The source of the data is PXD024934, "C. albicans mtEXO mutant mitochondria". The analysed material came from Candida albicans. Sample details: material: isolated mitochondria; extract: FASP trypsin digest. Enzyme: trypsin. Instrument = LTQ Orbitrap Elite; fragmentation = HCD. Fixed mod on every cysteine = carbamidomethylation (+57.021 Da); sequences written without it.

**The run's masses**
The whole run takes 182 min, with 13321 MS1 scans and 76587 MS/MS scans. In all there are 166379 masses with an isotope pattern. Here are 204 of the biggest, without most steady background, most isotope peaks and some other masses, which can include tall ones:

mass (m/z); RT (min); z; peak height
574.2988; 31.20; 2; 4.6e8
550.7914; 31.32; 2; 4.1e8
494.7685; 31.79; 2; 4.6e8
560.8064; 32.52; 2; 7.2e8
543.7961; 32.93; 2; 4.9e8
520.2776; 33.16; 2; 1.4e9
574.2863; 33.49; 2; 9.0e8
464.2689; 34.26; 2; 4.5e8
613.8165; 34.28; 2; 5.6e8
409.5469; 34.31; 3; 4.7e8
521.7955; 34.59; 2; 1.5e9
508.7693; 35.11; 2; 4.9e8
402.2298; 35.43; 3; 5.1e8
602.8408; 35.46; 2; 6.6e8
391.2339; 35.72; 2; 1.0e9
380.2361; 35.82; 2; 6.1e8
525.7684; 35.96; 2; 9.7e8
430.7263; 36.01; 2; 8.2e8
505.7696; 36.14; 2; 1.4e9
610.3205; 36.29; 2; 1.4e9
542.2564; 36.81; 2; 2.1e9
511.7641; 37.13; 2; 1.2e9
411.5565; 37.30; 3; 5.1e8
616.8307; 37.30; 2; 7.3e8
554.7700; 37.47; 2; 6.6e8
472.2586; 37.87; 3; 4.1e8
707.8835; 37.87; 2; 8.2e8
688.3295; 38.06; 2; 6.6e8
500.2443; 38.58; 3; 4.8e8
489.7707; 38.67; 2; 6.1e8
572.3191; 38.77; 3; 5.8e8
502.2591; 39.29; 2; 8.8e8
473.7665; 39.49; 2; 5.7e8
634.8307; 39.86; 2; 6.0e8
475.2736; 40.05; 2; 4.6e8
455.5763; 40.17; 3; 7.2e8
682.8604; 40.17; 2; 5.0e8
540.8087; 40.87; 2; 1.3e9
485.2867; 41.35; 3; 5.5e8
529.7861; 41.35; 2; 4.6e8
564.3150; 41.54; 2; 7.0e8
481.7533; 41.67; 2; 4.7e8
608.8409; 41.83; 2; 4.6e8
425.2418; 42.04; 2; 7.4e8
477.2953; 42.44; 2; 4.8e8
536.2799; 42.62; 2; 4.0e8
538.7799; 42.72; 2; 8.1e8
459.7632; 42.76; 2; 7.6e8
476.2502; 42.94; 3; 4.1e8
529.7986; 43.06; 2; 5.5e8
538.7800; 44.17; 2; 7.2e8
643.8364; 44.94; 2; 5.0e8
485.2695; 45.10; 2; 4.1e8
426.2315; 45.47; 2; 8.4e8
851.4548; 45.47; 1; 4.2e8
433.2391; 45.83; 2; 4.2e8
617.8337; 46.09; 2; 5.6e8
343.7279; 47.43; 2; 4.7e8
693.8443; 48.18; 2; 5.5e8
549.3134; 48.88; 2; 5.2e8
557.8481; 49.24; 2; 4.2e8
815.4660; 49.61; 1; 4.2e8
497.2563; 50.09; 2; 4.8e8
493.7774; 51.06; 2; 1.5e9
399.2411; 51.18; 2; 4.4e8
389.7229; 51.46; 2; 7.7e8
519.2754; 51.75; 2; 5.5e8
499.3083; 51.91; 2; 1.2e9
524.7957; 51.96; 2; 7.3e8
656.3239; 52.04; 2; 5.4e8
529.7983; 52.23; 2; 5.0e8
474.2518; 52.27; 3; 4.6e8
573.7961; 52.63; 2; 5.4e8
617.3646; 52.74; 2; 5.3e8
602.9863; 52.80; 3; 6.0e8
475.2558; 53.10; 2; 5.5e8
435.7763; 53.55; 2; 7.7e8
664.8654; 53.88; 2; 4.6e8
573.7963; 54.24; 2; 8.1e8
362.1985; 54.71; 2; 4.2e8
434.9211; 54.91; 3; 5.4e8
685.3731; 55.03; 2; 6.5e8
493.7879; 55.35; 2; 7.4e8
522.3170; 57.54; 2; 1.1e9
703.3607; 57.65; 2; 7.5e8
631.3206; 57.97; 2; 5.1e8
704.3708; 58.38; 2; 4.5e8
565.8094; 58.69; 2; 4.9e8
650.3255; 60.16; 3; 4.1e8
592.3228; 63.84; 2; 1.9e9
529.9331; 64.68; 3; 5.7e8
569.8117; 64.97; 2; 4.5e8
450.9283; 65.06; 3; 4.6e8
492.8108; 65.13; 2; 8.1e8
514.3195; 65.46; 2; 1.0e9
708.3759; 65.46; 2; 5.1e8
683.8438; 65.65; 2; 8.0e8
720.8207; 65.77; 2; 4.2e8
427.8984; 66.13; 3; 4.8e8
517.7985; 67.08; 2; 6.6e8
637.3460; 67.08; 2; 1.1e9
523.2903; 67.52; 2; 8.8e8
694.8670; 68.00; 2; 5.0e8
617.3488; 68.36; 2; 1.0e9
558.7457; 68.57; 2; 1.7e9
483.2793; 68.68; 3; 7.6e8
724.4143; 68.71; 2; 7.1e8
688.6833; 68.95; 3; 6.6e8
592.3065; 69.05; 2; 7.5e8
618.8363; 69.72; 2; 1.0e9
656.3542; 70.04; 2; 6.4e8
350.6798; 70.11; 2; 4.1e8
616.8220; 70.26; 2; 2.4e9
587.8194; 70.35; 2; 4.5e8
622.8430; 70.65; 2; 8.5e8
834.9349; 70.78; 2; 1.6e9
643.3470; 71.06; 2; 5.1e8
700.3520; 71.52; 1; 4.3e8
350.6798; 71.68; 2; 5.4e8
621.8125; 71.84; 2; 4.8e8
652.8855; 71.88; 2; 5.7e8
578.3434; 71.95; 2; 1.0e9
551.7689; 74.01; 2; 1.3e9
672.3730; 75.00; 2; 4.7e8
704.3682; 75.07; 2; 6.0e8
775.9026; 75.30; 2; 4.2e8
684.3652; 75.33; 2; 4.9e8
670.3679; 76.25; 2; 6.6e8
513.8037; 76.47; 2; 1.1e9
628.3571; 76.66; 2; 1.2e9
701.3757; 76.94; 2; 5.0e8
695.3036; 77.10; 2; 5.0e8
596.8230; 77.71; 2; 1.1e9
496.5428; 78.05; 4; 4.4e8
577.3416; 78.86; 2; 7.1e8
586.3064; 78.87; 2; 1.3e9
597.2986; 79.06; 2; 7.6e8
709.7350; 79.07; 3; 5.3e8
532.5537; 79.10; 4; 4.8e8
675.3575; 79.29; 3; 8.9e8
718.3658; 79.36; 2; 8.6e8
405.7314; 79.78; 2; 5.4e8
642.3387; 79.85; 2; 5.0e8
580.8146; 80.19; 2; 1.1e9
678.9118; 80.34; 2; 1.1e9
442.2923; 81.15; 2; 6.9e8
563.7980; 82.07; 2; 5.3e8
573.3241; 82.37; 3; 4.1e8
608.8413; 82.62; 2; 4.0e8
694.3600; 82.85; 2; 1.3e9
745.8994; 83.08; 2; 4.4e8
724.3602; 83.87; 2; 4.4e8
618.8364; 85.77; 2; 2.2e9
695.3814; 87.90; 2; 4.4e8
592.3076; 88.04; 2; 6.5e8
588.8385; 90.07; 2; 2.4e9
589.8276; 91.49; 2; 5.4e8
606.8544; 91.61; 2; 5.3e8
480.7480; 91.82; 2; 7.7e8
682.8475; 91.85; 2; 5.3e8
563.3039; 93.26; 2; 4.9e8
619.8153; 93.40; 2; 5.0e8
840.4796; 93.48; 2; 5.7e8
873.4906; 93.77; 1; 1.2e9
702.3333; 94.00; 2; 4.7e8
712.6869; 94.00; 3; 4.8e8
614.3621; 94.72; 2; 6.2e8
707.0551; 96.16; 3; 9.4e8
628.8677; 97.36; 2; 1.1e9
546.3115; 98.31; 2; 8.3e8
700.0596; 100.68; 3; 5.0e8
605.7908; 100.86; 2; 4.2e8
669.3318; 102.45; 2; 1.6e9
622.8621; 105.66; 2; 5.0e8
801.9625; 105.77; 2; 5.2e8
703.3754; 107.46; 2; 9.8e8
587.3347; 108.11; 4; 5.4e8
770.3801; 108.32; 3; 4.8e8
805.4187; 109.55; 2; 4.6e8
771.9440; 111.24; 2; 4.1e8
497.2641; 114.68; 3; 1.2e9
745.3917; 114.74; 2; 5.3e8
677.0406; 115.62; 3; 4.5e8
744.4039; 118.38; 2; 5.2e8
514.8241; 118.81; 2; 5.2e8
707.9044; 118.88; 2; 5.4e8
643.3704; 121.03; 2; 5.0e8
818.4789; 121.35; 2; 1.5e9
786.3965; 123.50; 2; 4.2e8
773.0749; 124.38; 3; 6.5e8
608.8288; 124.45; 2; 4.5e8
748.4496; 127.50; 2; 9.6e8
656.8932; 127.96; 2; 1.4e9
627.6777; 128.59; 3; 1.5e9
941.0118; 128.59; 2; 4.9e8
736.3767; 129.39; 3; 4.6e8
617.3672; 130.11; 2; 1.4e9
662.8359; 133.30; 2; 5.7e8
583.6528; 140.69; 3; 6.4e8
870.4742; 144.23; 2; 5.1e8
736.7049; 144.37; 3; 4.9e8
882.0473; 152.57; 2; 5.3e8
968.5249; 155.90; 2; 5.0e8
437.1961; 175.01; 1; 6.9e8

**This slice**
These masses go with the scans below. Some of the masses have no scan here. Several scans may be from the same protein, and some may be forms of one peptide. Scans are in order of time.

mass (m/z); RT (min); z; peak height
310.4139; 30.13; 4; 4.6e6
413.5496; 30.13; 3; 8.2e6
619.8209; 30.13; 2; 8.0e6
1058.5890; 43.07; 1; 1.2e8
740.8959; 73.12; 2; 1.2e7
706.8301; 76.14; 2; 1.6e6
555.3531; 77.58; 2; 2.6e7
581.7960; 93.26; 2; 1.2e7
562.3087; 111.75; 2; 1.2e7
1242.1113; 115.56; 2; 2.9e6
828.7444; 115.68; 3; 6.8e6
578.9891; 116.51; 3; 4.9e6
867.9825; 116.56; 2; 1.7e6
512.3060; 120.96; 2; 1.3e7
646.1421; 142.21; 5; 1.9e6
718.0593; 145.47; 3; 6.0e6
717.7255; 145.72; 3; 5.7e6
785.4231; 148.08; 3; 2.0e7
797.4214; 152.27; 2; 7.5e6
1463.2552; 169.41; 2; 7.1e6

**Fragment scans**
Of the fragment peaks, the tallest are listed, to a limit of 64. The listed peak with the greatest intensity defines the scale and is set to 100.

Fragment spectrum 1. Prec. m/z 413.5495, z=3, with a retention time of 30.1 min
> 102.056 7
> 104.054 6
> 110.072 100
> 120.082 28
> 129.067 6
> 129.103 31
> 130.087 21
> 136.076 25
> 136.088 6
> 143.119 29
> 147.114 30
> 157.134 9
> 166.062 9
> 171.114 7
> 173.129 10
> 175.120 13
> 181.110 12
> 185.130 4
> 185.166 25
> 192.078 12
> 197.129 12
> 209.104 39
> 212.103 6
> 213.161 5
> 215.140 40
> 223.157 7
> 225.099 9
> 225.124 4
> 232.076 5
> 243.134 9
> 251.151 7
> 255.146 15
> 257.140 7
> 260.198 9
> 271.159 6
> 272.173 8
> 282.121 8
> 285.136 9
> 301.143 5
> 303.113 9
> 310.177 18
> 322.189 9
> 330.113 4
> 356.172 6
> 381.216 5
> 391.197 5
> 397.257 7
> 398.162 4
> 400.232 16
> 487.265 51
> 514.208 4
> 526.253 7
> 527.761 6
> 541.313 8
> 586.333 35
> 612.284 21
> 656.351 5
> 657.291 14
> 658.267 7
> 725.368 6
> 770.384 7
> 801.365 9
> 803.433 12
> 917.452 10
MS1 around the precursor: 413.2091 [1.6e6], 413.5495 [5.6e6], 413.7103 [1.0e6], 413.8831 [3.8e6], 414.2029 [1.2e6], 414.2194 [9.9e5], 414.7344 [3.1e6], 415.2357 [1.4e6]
Best match: IAHFNDGSHIK
Confidence: 99%
Other possibilities: -
Source protein: Rab proteins geranylgeranyltransferase component A (MRS6, O93831)
Peaks accounted for: imm H 110.072, imm F 120.082, y1-H2O 129.103, y1-NH3 130.087, y1 147.114, a2 157.134, b2 185.130, y2 260.198, y5(2+) 271.159, GSH internal 282.121, b3 322.189, AHF internal 356.172, y3 397.257, HFND internal 514.208, y9(2+) 527.761, y5 541.313, y7 770.384, y8 917.452

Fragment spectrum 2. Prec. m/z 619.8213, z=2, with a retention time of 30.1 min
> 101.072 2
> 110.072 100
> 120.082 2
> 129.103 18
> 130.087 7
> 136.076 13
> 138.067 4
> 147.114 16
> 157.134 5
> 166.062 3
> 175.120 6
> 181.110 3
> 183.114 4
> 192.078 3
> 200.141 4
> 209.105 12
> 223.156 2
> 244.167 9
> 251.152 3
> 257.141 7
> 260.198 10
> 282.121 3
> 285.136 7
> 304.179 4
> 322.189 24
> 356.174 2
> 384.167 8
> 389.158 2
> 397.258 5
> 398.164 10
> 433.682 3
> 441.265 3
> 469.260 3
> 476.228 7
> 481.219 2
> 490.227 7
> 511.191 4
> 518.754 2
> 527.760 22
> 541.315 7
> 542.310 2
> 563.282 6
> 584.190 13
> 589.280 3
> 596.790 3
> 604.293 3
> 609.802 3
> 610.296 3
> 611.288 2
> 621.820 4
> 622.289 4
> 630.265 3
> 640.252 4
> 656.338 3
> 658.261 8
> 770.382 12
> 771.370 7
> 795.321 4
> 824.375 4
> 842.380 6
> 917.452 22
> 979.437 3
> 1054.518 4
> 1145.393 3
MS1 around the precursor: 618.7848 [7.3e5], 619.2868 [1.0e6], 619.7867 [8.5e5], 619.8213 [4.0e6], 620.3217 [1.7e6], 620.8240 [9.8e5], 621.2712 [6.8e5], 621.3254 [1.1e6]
The same neutral mass as scan 1, at another charge and at about the same time. The peaks in common include scan 1's b3, y1, y2, y3, y5, y7, y8 and y9(2+).
Best match: IAHFNDGSHIK
Confidence: 99%
Other possibilities: -
Source protein: Rab proteins geranylgeranyltransferase component A (MRS6, O93831)
Peaks accounted for: imm H 110.072, imm F 120.082, y1-H2O 129.103, y1-NH3 130.087, y1 147.114, a2 157.134, AH-CO internal 181.110, AH internal 209.105, HI-CO internal 223.156, HI internal 251.152, HF-CO internal 257.141, y2 260.198, GSH internal 282.121, HF internal 285.136, b3-H2O 304.179, b3 322.189, AHF internal 356.174, y3 397.258, a4 441.265, b4 469.260, b9-H2O(2+) 481.219, b9(2+) 490.227, y9-H2O(2+) 518.754, y9(2+) 527.760, y5 541.315, y10(2+) 563.282, y6 656.338, y7 770.382, b8-H2O 824.375, b8 842.380, y8 917.452, b9 979.437, y9 1054.518

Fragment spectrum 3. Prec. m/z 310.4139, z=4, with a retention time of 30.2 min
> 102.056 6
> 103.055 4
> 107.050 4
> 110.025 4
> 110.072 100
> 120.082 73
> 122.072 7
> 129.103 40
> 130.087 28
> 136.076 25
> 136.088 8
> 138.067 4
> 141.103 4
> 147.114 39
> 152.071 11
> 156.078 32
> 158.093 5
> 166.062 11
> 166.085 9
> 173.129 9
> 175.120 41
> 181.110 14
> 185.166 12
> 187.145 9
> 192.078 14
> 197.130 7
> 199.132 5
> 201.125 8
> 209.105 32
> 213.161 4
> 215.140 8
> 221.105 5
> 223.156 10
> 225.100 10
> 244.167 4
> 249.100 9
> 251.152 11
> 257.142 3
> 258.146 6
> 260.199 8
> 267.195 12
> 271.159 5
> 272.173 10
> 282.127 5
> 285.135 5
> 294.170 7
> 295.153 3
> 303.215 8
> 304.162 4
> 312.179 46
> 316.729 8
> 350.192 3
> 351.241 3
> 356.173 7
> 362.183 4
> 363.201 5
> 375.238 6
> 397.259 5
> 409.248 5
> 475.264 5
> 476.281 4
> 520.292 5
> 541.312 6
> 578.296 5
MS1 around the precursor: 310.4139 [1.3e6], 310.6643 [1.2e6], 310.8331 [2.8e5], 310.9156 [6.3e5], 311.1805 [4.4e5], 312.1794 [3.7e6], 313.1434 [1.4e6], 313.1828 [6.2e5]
The same neutral mass as scan 1, in a different charge state and at about the same time. Recurring here: scan 1's y1, y2, y3, y5 and y5(2+).
Best match: IAHFNDGSHIK
Confidence: 90%
Other possibilities: -
Source protein: Rab proteins geranylgeranyltransferase component A (MRS6, O93831)
Peaks accounted for: imm H 110.072, imm F 120.082, y1-H2O 129.103, y1-NH3 130.087, y1 147.114, y5(3+) 181.110, y3(2+) 199.132, y2 260.199, y5(2+) 271.159, AHF internal 356.173, y3 397.259, y5 541.312

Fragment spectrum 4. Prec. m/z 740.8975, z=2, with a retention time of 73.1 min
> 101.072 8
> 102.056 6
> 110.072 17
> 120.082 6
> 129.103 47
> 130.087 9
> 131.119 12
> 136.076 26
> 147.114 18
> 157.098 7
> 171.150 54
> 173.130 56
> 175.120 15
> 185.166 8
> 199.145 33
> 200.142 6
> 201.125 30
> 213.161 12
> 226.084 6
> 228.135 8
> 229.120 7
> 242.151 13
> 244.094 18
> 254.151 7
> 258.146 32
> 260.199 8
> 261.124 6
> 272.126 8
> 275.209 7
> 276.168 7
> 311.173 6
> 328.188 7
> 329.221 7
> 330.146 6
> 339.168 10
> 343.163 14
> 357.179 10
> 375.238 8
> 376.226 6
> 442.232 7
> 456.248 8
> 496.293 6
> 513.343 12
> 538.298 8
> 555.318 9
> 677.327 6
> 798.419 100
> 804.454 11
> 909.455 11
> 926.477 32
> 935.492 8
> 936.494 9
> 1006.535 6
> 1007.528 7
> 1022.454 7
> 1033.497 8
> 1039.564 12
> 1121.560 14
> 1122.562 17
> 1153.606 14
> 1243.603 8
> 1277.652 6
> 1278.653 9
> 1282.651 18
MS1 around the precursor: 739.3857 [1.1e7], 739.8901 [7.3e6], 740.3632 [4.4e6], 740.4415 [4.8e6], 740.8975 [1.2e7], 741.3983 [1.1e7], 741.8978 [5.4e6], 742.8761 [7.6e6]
Best match: VVENLQPYYVTR
Confidence: 99%
Other possibilities: -
Source protein: Rab proteins geranylgeranyltransferase component A (MRS6, O93831)
Peaks accounted for: imm Q 101.072, imm E 102.056, imm Y 136.076, a2 171.150, y1 175.120, b2 199.145, y2 276.168, b3 328.188, ENL-H2O internal 339.168, VEN internal 343.163, ENL internal 357.179, y3 375.238, b4 442.232, VENL internal 456.248, y4 538.298, b5 555.318, y6 798.419, y7-NH3 909.455, y7 926.477, y8 1039.564, y9 1153.606, y10 1282.651
Probably co-isolated: SLGVDAMSVDDLKK, 2+, precursor 739.39. Ions: y1 147.114, b2 201.125, b3 258.146, y2 275.209, y7 804.454, y8 935.492, y9 1006.535, y10 1121.560, y12 1277.652

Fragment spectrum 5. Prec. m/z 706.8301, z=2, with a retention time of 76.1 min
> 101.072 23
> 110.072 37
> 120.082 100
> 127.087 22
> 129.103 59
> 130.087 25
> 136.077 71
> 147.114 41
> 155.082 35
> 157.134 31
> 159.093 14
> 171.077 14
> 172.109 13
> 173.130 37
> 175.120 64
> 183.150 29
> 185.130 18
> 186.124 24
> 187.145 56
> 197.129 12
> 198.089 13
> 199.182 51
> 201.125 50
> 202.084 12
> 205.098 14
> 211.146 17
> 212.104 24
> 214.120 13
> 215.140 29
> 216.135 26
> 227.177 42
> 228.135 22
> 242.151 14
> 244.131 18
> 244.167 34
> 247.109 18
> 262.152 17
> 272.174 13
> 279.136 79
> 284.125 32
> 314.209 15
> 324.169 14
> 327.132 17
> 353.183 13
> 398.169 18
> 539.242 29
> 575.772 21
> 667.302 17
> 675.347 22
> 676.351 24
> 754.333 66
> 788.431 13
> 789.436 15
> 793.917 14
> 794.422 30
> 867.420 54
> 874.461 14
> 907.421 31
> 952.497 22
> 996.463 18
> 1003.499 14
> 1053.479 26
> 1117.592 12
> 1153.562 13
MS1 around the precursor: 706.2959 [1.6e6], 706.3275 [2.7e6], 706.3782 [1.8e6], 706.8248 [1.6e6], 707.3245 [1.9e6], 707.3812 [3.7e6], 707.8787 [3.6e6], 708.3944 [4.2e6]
Best match: FGGPGELSQGFCR via the M+1 peak
Confidence: 99%
Other possibilities: -
Source protein: Rab proteins geranylgeranyltransferase component A (MRS6, O93831)
Peaks accounted for: imm Q 101.072, imm F 120.082, y1 175.120, b2 205.098, GGP internal 212.104, PGE internal 284.125, y4 539.242, y10(2+) 575.772, y5 667.302, y6 754.333, y7 867.420, y8 996.463, y9 1053.479

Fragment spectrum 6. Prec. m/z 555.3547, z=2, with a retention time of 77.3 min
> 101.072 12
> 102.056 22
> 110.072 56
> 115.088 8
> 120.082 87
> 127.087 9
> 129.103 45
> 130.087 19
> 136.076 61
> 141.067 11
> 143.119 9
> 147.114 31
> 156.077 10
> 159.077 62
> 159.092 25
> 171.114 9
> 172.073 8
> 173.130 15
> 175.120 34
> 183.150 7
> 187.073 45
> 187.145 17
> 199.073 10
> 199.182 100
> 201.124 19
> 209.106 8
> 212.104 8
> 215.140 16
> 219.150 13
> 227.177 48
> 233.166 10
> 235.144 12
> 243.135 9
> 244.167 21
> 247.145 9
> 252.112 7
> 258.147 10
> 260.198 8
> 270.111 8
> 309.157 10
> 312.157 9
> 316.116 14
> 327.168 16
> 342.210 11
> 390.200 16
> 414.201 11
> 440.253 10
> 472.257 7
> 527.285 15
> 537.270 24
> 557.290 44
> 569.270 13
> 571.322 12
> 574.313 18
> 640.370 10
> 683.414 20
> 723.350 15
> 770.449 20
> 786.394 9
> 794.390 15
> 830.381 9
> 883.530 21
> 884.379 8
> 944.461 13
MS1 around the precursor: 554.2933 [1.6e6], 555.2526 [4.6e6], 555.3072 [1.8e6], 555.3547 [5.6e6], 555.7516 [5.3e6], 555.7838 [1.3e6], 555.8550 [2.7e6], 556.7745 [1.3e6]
Best match: IIISPTQLPK
Confidence: 99%
Other possibilities: -
Source protein: Rab proteins geranylgeranyltransferase component A (MRS6, O93831)
Peaks accounted for: imm Q 101.072, y1-H2O 129.103, y1-NH3 130.087, y1 147.114, a2 199.182, b2 227.177, y2 244.167, PTQ-H2O internal 309.157, PTQ internal 327.168, y6(2+) 342.210, SPTQ internal 414.201, PTQL internal 440.253, y6 683.414, y7 770.449, y8 883.530

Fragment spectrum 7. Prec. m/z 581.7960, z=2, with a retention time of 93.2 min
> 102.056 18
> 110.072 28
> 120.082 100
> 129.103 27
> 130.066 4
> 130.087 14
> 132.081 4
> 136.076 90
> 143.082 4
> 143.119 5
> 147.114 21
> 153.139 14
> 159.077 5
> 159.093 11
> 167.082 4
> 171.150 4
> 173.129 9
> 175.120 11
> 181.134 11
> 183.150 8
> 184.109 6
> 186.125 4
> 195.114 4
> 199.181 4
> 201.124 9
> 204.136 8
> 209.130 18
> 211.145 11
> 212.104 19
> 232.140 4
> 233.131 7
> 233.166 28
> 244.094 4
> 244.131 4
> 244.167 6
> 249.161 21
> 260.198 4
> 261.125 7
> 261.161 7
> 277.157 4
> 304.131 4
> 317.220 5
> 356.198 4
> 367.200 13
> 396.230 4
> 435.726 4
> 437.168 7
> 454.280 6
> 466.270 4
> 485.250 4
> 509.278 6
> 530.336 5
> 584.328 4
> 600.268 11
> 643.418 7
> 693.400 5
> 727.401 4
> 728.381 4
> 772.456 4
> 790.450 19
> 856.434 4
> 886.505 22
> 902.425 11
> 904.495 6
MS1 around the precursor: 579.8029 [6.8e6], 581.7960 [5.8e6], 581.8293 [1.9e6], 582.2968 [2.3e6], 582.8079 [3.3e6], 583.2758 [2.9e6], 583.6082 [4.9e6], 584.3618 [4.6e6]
Best match: FLSSFDVYGK
Confidence: 98%
Other possibilities: -
Source protein: Rab proteins geranylgeranyltransferase component A (MRS6, O93831)
Peaks accounted for: imm F 120.082, y1-H2O 129.103, y1-NH3 130.087, imm Y 136.076, y1 147.114, LS-CO internal 173.129, y2-H2O 186.125, LS internal 201.124, y2 204.136, a2 233.166, b2 261.161, y3 367.200, SSFD internal 437.168, y4 466.270, y8 902.425

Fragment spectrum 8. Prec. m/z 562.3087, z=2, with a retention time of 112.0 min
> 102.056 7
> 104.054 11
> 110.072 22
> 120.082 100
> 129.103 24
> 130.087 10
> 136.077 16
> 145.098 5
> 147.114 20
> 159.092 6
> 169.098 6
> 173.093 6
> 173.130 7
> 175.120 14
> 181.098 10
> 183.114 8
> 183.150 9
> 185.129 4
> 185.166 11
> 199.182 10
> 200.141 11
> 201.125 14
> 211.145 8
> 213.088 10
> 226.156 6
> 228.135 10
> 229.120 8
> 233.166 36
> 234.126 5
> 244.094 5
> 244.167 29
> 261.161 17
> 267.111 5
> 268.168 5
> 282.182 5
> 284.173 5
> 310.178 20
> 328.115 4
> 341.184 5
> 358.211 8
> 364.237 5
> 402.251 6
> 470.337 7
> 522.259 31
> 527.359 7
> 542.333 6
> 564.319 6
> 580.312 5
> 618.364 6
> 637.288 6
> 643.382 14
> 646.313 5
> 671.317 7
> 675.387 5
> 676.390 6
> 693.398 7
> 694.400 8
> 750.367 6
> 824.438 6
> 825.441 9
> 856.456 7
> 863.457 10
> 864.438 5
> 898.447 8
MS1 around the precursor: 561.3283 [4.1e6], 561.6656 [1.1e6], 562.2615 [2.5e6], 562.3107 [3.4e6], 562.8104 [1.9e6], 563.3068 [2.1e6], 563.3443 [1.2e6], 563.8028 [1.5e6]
Best match: FLLLDPDYK
Confidence: 99%
Other possibilities: -
Source protein: Rab proteins geranylgeranyltransferase component A (MRS6, O93831)
Peaks accounted for: imm F 120.082, y1-H2O 129.103, y1-NH3 130.087, imm Y 136.077, y1 147.114, a2 233.166, b2 261.161, y2 310.178, DPD internal 328.115, y4 522.259, y5 637.288, y6 750.367, y7 863.457

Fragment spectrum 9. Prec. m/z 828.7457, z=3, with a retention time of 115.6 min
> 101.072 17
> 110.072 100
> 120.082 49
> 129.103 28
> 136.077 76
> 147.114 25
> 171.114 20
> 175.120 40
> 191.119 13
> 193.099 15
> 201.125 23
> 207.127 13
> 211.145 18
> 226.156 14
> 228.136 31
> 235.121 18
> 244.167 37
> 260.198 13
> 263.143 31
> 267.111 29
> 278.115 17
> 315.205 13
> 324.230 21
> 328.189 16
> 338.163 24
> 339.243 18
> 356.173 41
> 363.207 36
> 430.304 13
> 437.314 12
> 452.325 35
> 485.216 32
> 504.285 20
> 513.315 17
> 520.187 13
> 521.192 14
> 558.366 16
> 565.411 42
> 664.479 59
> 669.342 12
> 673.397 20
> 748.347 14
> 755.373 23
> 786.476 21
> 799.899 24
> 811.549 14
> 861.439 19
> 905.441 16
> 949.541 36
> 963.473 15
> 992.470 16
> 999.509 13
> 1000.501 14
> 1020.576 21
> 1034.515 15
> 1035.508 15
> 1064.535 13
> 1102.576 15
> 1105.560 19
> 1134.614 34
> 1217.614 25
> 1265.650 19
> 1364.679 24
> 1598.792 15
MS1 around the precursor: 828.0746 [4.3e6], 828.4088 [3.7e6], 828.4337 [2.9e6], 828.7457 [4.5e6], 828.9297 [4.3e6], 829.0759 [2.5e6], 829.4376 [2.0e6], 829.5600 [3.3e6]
Best match: AFHEIASQPHFDQLLEDTIDR via the M+2 peak
Confidence: 99%
Other possibilities: -
Source protein: AAA protein C-terminal winged helix domain-containing protein (CAALFM_C400710WA, A0A1D8PL57)
Peaks accounted for: imm Q 101.072, imm H 110.072, imm F 120.082, y1 175.120, a2 191.119, b3-H2O 338.163, b3 356.173, b4 485.216, y4 504.285, b6 669.342, y6 748.347, y19(3+) 755.373, y13(2+) 799.899, y7 861.439, b9-H2O 963.473, y17(2+) 999.509, y9 1102.576, y10 1217.614, y11 1364.679, y13 1598.792

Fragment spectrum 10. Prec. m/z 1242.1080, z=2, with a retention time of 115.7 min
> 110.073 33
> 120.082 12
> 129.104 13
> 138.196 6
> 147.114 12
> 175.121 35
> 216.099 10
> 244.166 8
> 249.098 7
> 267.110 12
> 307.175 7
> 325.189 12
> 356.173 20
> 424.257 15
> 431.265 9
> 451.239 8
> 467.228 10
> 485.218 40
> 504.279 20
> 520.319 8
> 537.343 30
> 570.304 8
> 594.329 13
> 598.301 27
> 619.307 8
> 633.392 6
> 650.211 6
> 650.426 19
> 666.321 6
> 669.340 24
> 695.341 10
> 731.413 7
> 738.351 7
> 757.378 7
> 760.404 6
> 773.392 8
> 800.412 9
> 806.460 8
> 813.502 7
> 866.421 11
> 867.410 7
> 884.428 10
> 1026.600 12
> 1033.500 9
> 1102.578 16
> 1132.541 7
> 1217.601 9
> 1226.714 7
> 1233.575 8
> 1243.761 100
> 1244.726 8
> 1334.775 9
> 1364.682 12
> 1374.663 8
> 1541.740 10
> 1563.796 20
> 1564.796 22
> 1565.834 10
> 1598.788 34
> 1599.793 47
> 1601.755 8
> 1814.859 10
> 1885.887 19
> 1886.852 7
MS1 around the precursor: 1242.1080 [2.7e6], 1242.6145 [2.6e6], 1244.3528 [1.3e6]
Best match: AFHEIASQPHFDQLLEDTIDR via the M+1 peak
Confidence: 98%
Other possibilities: -
Source protein: AAA protein C-terminal winged helix domain-containing protein (CAALFM_C400710WA, A0A1D8PL57)
Peaks accounted for: imm H 110.073, imm F 120.082, y1 175.121, b3 356.173, b4 485.218, y4 504.279, a5 570.304, b5 598.301, y5 619.307, b6 669.340, b8-H2O 866.421, b8-NH3 867.410, b8 884.428, y9 1102.578, y10 1217.601, y11 1364.682, y13 1598.788, y13 13C 1599.793

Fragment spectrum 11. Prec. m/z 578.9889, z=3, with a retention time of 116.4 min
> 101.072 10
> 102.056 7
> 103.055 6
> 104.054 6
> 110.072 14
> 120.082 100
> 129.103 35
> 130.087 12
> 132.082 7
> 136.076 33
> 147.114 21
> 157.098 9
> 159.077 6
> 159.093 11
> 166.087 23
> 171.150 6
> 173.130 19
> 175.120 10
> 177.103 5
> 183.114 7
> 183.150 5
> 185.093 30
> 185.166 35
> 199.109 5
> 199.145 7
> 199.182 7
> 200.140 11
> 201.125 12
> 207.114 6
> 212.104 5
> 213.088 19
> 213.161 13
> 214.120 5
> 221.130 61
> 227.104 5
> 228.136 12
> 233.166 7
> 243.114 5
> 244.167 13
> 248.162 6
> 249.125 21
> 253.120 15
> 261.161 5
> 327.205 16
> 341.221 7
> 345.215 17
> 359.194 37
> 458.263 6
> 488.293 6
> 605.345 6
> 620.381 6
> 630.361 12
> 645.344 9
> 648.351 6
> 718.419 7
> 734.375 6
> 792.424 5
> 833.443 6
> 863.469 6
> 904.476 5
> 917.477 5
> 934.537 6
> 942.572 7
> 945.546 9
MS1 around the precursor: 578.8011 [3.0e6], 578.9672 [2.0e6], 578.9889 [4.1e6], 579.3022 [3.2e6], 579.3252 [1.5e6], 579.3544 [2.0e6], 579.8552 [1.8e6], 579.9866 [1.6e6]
Best match: TFINPDLSNIFKPTK
Confidence: 99%
Other possibilities: -
Source protein: Rab proteins geranylgeranyltransferase component A (MRS6, O93831)
Peaks accounted for: imm F 120.082, y1-H2O 129.103, y1-NH3 130.087, y1 147.114, a2 221.130, y2 248.162, b2 249.125, y3-H2O 327.205, y3 345.215, y5 620.381, y11(2+) 630.361, y8 934.537
Probably co-isolated: KVTEEFVASF, 2+, precursor 578.80. Ions: y1 166.087, y2 253.120, b4 458.263, b6 734.375, b7 833.443, b8 904.476

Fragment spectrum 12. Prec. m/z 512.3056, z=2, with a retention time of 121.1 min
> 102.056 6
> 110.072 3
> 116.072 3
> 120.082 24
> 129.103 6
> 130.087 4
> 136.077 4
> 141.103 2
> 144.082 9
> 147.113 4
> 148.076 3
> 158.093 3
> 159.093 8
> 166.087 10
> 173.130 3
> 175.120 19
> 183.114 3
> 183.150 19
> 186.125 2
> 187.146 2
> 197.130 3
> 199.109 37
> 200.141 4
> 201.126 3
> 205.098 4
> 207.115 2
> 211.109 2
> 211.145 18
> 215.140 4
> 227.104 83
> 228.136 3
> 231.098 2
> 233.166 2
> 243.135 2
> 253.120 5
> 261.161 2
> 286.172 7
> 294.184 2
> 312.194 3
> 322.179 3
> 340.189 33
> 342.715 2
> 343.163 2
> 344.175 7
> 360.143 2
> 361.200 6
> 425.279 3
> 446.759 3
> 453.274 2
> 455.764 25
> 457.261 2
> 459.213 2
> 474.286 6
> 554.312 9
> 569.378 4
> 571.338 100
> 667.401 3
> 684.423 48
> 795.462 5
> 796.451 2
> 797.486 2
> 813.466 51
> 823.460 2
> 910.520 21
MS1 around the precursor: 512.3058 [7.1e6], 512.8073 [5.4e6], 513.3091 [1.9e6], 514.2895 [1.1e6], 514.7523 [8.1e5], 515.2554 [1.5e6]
Best match: LPELPLWR
Confidence: 99%
Other possibilities: -
Source protein: AAA protein C-terminal winged helix domain-containing protein (CAALFM_C400710WA, A0A1D8PL57)
Peaks accounted for: imm E 102.056, y1-NH3 158.093, imm W 159.093, y1 175.120, a2 183.150, PE-CO internal 199.109, b2 211.145, EL-CO internal 215.140, PE internal 227.104, EL internal 243.135, y4(2+) 286.172, a3 312.194, b3-H2O 322.179, b3 340.189, y5(2+) 342.715, y2-NH3 344.175, y2 361.200, a4 425.279, y7-H2O(2+) 446.759, b4 453.274, y7(2+) 455.764, y3-NH3 457.261, y3 474.286, y4-NH3 554.312, y4 571.338, y5-NH3 667.401, y5 684.423, y6-H2O 795.462, y6 813.466, y7 910.520

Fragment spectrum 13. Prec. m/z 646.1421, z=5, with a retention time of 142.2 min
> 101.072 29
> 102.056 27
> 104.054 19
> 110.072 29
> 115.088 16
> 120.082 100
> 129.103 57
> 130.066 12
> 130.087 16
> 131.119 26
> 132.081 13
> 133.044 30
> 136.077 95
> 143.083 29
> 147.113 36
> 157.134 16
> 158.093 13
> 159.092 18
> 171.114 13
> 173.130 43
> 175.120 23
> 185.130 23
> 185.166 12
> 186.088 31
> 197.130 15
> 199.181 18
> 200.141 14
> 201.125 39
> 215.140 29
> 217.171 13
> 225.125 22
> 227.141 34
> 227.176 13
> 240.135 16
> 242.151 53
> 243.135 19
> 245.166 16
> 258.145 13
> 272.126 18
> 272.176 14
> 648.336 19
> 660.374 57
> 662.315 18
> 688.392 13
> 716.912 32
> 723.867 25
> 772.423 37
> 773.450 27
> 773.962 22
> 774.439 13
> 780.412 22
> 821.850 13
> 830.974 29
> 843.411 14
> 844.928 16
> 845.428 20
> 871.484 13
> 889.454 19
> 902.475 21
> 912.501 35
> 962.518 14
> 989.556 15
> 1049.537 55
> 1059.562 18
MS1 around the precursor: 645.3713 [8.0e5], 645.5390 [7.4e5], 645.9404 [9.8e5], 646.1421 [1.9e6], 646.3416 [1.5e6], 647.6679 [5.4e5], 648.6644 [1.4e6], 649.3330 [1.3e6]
Best match: LEKLDDELCNAVYDLIGGRPQHITQVAR via the M+3 peak
Confidence: 85%
Other possibilities: -
Source protein: AAA protein C-terminal winged helix domain-containing protein (CAALFM_C400710WA, A0A1D8PL57)
Peaks accounted for: imm Q 101.072, imm E 102.056, imm H 110.072, imm C(cam) 133.044, imm Y 136.077, y1-NH3 158.093, y1 175.120, a2 215.140, b2-H2O 225.125, b2 243.135, y12(2+) 660.374, y13(2+) 716.912, y14(2+) 773.450, y15(2+) 830.974, b7 843.411, y16(2+) 912.501

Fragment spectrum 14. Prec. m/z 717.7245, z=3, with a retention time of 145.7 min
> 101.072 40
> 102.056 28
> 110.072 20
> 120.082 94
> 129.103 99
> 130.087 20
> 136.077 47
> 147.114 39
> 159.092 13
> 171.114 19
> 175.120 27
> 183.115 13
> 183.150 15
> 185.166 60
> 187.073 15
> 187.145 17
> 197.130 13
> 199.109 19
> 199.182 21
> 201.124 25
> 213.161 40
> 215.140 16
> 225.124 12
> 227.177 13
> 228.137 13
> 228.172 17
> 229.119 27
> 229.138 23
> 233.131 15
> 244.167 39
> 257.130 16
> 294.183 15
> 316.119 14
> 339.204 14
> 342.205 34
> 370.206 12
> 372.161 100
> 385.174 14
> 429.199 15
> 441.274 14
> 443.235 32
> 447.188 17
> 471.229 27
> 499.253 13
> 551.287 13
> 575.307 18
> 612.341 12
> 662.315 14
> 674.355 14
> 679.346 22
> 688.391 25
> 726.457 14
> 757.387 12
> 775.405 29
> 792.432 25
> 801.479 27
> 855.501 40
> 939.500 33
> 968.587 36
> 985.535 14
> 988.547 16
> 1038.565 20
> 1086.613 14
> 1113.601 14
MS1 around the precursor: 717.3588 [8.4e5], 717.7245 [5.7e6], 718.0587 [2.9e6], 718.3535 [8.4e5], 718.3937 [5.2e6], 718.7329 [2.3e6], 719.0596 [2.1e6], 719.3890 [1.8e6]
Best match: VKPYADTPIQVFLQQEFK
Confidence: 99%
Other possibilities: -
Source protein: Rab proteins geranylgeranyltransferase component A (MRS6, O93831)
Peaks accounted for: imm Q 101.072, imm E 102.056, imm F 120.082, y1-H2O 129.103, y1-NH3 130.087, imm Y 136.077, y1 147.114, b2 228.172, y2 294.183, PIQ internal 339.204, ADTP internal 385.174, PYAD internal 447.188, LQQE internal 499.253, y4 551.287, y9-NH3(2+) 575.307, y5-NH3 662.315, b6 674.355, y5 679.346, b7-H2O 757.387, b7 775.405, y6 792.432, y7 939.500, b9 985.535, y8 1038.565, b10 1113.601

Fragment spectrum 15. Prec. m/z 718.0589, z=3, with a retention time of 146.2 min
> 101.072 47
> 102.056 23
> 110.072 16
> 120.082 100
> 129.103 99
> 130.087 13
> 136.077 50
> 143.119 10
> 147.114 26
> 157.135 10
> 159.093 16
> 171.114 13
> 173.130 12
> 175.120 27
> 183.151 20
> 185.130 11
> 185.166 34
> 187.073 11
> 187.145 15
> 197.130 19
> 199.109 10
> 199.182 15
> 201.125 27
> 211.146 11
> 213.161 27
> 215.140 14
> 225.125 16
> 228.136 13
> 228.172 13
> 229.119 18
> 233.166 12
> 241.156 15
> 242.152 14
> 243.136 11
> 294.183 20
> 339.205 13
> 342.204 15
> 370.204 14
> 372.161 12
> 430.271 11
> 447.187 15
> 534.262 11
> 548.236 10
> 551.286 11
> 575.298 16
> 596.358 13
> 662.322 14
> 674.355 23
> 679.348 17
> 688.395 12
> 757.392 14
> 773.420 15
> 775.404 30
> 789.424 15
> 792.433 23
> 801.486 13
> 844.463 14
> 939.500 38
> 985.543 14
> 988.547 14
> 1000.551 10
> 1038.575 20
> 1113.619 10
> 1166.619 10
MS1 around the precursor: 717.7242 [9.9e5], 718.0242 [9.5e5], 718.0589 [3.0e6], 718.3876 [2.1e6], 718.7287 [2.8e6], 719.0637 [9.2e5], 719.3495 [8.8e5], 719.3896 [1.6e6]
Best match: VKPYADTPIQVFLQQEFK via the M+1 peak
Confidence: 99%
Other possibilities: -
Source protein: Rab proteins geranylgeranyltransferase component A (MRS6, O93831)
Peaks accounted for: imm Q 101.072, imm E 102.056, imm F 120.082, y1-H2O 129.103, y1-NH3 130.087, imm Y 136.077, y1 147.114, b2-NH3 211.146, b2 228.172, y2 294.183, PIQ internal 339.205, y4-NH3 534.262, PYADT internal 548.236, y4 551.286, y5-NH3 662.322, b6 674.355, y5 679.348, b7-H2O 757.392, b7 775.404, y6 792.433, y7 939.500, b9 985.543, y8 1038.575, y9 1166.619

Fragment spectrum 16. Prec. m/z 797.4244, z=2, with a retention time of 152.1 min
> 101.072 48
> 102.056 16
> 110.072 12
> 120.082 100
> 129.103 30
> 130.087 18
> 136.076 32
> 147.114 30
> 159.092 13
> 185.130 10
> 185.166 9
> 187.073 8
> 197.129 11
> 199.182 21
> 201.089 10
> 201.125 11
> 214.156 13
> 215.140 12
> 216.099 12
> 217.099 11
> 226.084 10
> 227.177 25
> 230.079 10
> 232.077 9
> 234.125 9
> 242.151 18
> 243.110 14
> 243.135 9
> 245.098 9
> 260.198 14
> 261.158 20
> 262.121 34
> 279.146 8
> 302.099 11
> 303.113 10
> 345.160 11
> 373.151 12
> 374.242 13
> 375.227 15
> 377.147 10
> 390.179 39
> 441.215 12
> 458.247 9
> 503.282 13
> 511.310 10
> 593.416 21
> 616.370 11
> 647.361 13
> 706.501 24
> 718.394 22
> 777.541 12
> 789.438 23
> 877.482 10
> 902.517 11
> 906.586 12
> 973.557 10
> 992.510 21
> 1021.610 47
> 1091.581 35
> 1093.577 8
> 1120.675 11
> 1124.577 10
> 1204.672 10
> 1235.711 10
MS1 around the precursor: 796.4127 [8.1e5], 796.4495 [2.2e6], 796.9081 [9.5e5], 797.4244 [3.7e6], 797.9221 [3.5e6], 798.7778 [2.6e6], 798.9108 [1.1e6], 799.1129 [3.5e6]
Best match: FNQIVDNFLQDLK
Confidence: 99%
Other possibilities: -
Source protein: AAA protein C-terminal winged helix domain-containing protein (CAALFM_C400710WA, A0A1D8PL57)
Peaks accounted for: imm Q 101.072, imm F 120.082, y1-H2O 129.103, y1-NH3 130.087, y1 147.114, a2 234.125, y2 260.198, b2 262.121, b3-NH3 373.151, y3 375.227, DNF internal 377.147, b3 390.179, y4 503.282, y5 616.370, y7 877.482, y8 992.510, y9 1091.581, y10 1204.672

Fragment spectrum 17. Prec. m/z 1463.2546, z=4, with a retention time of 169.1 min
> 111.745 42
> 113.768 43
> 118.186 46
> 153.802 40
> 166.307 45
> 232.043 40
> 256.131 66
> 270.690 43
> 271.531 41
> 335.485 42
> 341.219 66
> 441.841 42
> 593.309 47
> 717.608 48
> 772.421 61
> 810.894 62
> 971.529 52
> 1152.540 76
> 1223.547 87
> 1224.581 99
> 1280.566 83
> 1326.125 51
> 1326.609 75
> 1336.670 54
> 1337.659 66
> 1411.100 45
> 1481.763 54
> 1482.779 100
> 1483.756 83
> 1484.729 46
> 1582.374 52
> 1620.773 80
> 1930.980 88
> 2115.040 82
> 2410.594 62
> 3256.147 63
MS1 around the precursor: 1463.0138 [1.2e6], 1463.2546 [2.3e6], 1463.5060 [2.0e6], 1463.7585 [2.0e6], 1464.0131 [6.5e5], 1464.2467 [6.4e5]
Best match: unidentified

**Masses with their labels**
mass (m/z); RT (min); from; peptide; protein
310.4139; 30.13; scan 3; IAHFNDGSHIK; MRS6
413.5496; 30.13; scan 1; IAHFNDGSHIK; MRS6
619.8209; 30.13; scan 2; IAHFNDGSHIK; MRS6
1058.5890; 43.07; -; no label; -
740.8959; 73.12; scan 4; VVENLQPYYVTR; MRS6
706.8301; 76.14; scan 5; FGGPGELSQGFCR via the M+1 peak; MRS6
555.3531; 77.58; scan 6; IIISPTQLPK; MRS6
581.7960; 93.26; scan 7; FLSSFDVYGK; MRS6
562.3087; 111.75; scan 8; FLLLDPDYK; MRS6
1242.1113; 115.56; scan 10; AFHEIASQPHFDQLLEDTIDR via the M+1 peak; AAA protein C-terminal winged helix domain-containing protein (A0A1D8PL57)
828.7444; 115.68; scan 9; AFHEIASQPHFDQLLEDTIDR via the M+2 peak; AAA protein C-terminal winged helix domain-containing protein (A0A1D8PL57)
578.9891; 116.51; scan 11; TFINPDLSNIFKPTK; MRS6
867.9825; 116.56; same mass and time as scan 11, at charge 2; TFINPDLSNIFKPTK; MRS6
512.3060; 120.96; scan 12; LPELPLWR; AAA protein C-terminal winged helix domain-containing protein (A0A1D8PL57)
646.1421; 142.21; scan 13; LEKLDDELCNAVYDLIGGRPQHITQVAR via the M+3 peak; AAA protein C-terminal winged helix domain-containing protein (A0A1D8PL57)
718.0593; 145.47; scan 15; VKPYADTPIQVFLQQEFK via the M+1 peak; MRS6
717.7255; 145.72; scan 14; VKPYADTPIQVFLQQEFK; MRS6
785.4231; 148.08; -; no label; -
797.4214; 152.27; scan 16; FNQIVDNFLQDLK; AAA protein C-terminal winged helix domain-containing protein (A0A1D8PL57)
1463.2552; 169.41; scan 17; no label; -

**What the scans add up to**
- Scans 1, 2, 3, 4, 5, 6, 7, 8, 11, 14 and 15: 8 peptides of Rab proteins geranylgeranyltransferase component A (MRS6, O93831). These scans cover residues 162-170, 173-190, 223-232, 240-252, 276-286, 291-300, 309-320 and 484-498 of its 640 residues.
- Scans 9, 10, 12, 13 and 16: 4 peptides of AAA protein C-terminal winged helix domain-containing protein (CAALFM_C400710WA, A0A1D8PL57). These scans cover residues 32-44, 349-376, 458-465 and 503-523 of its 645 residues.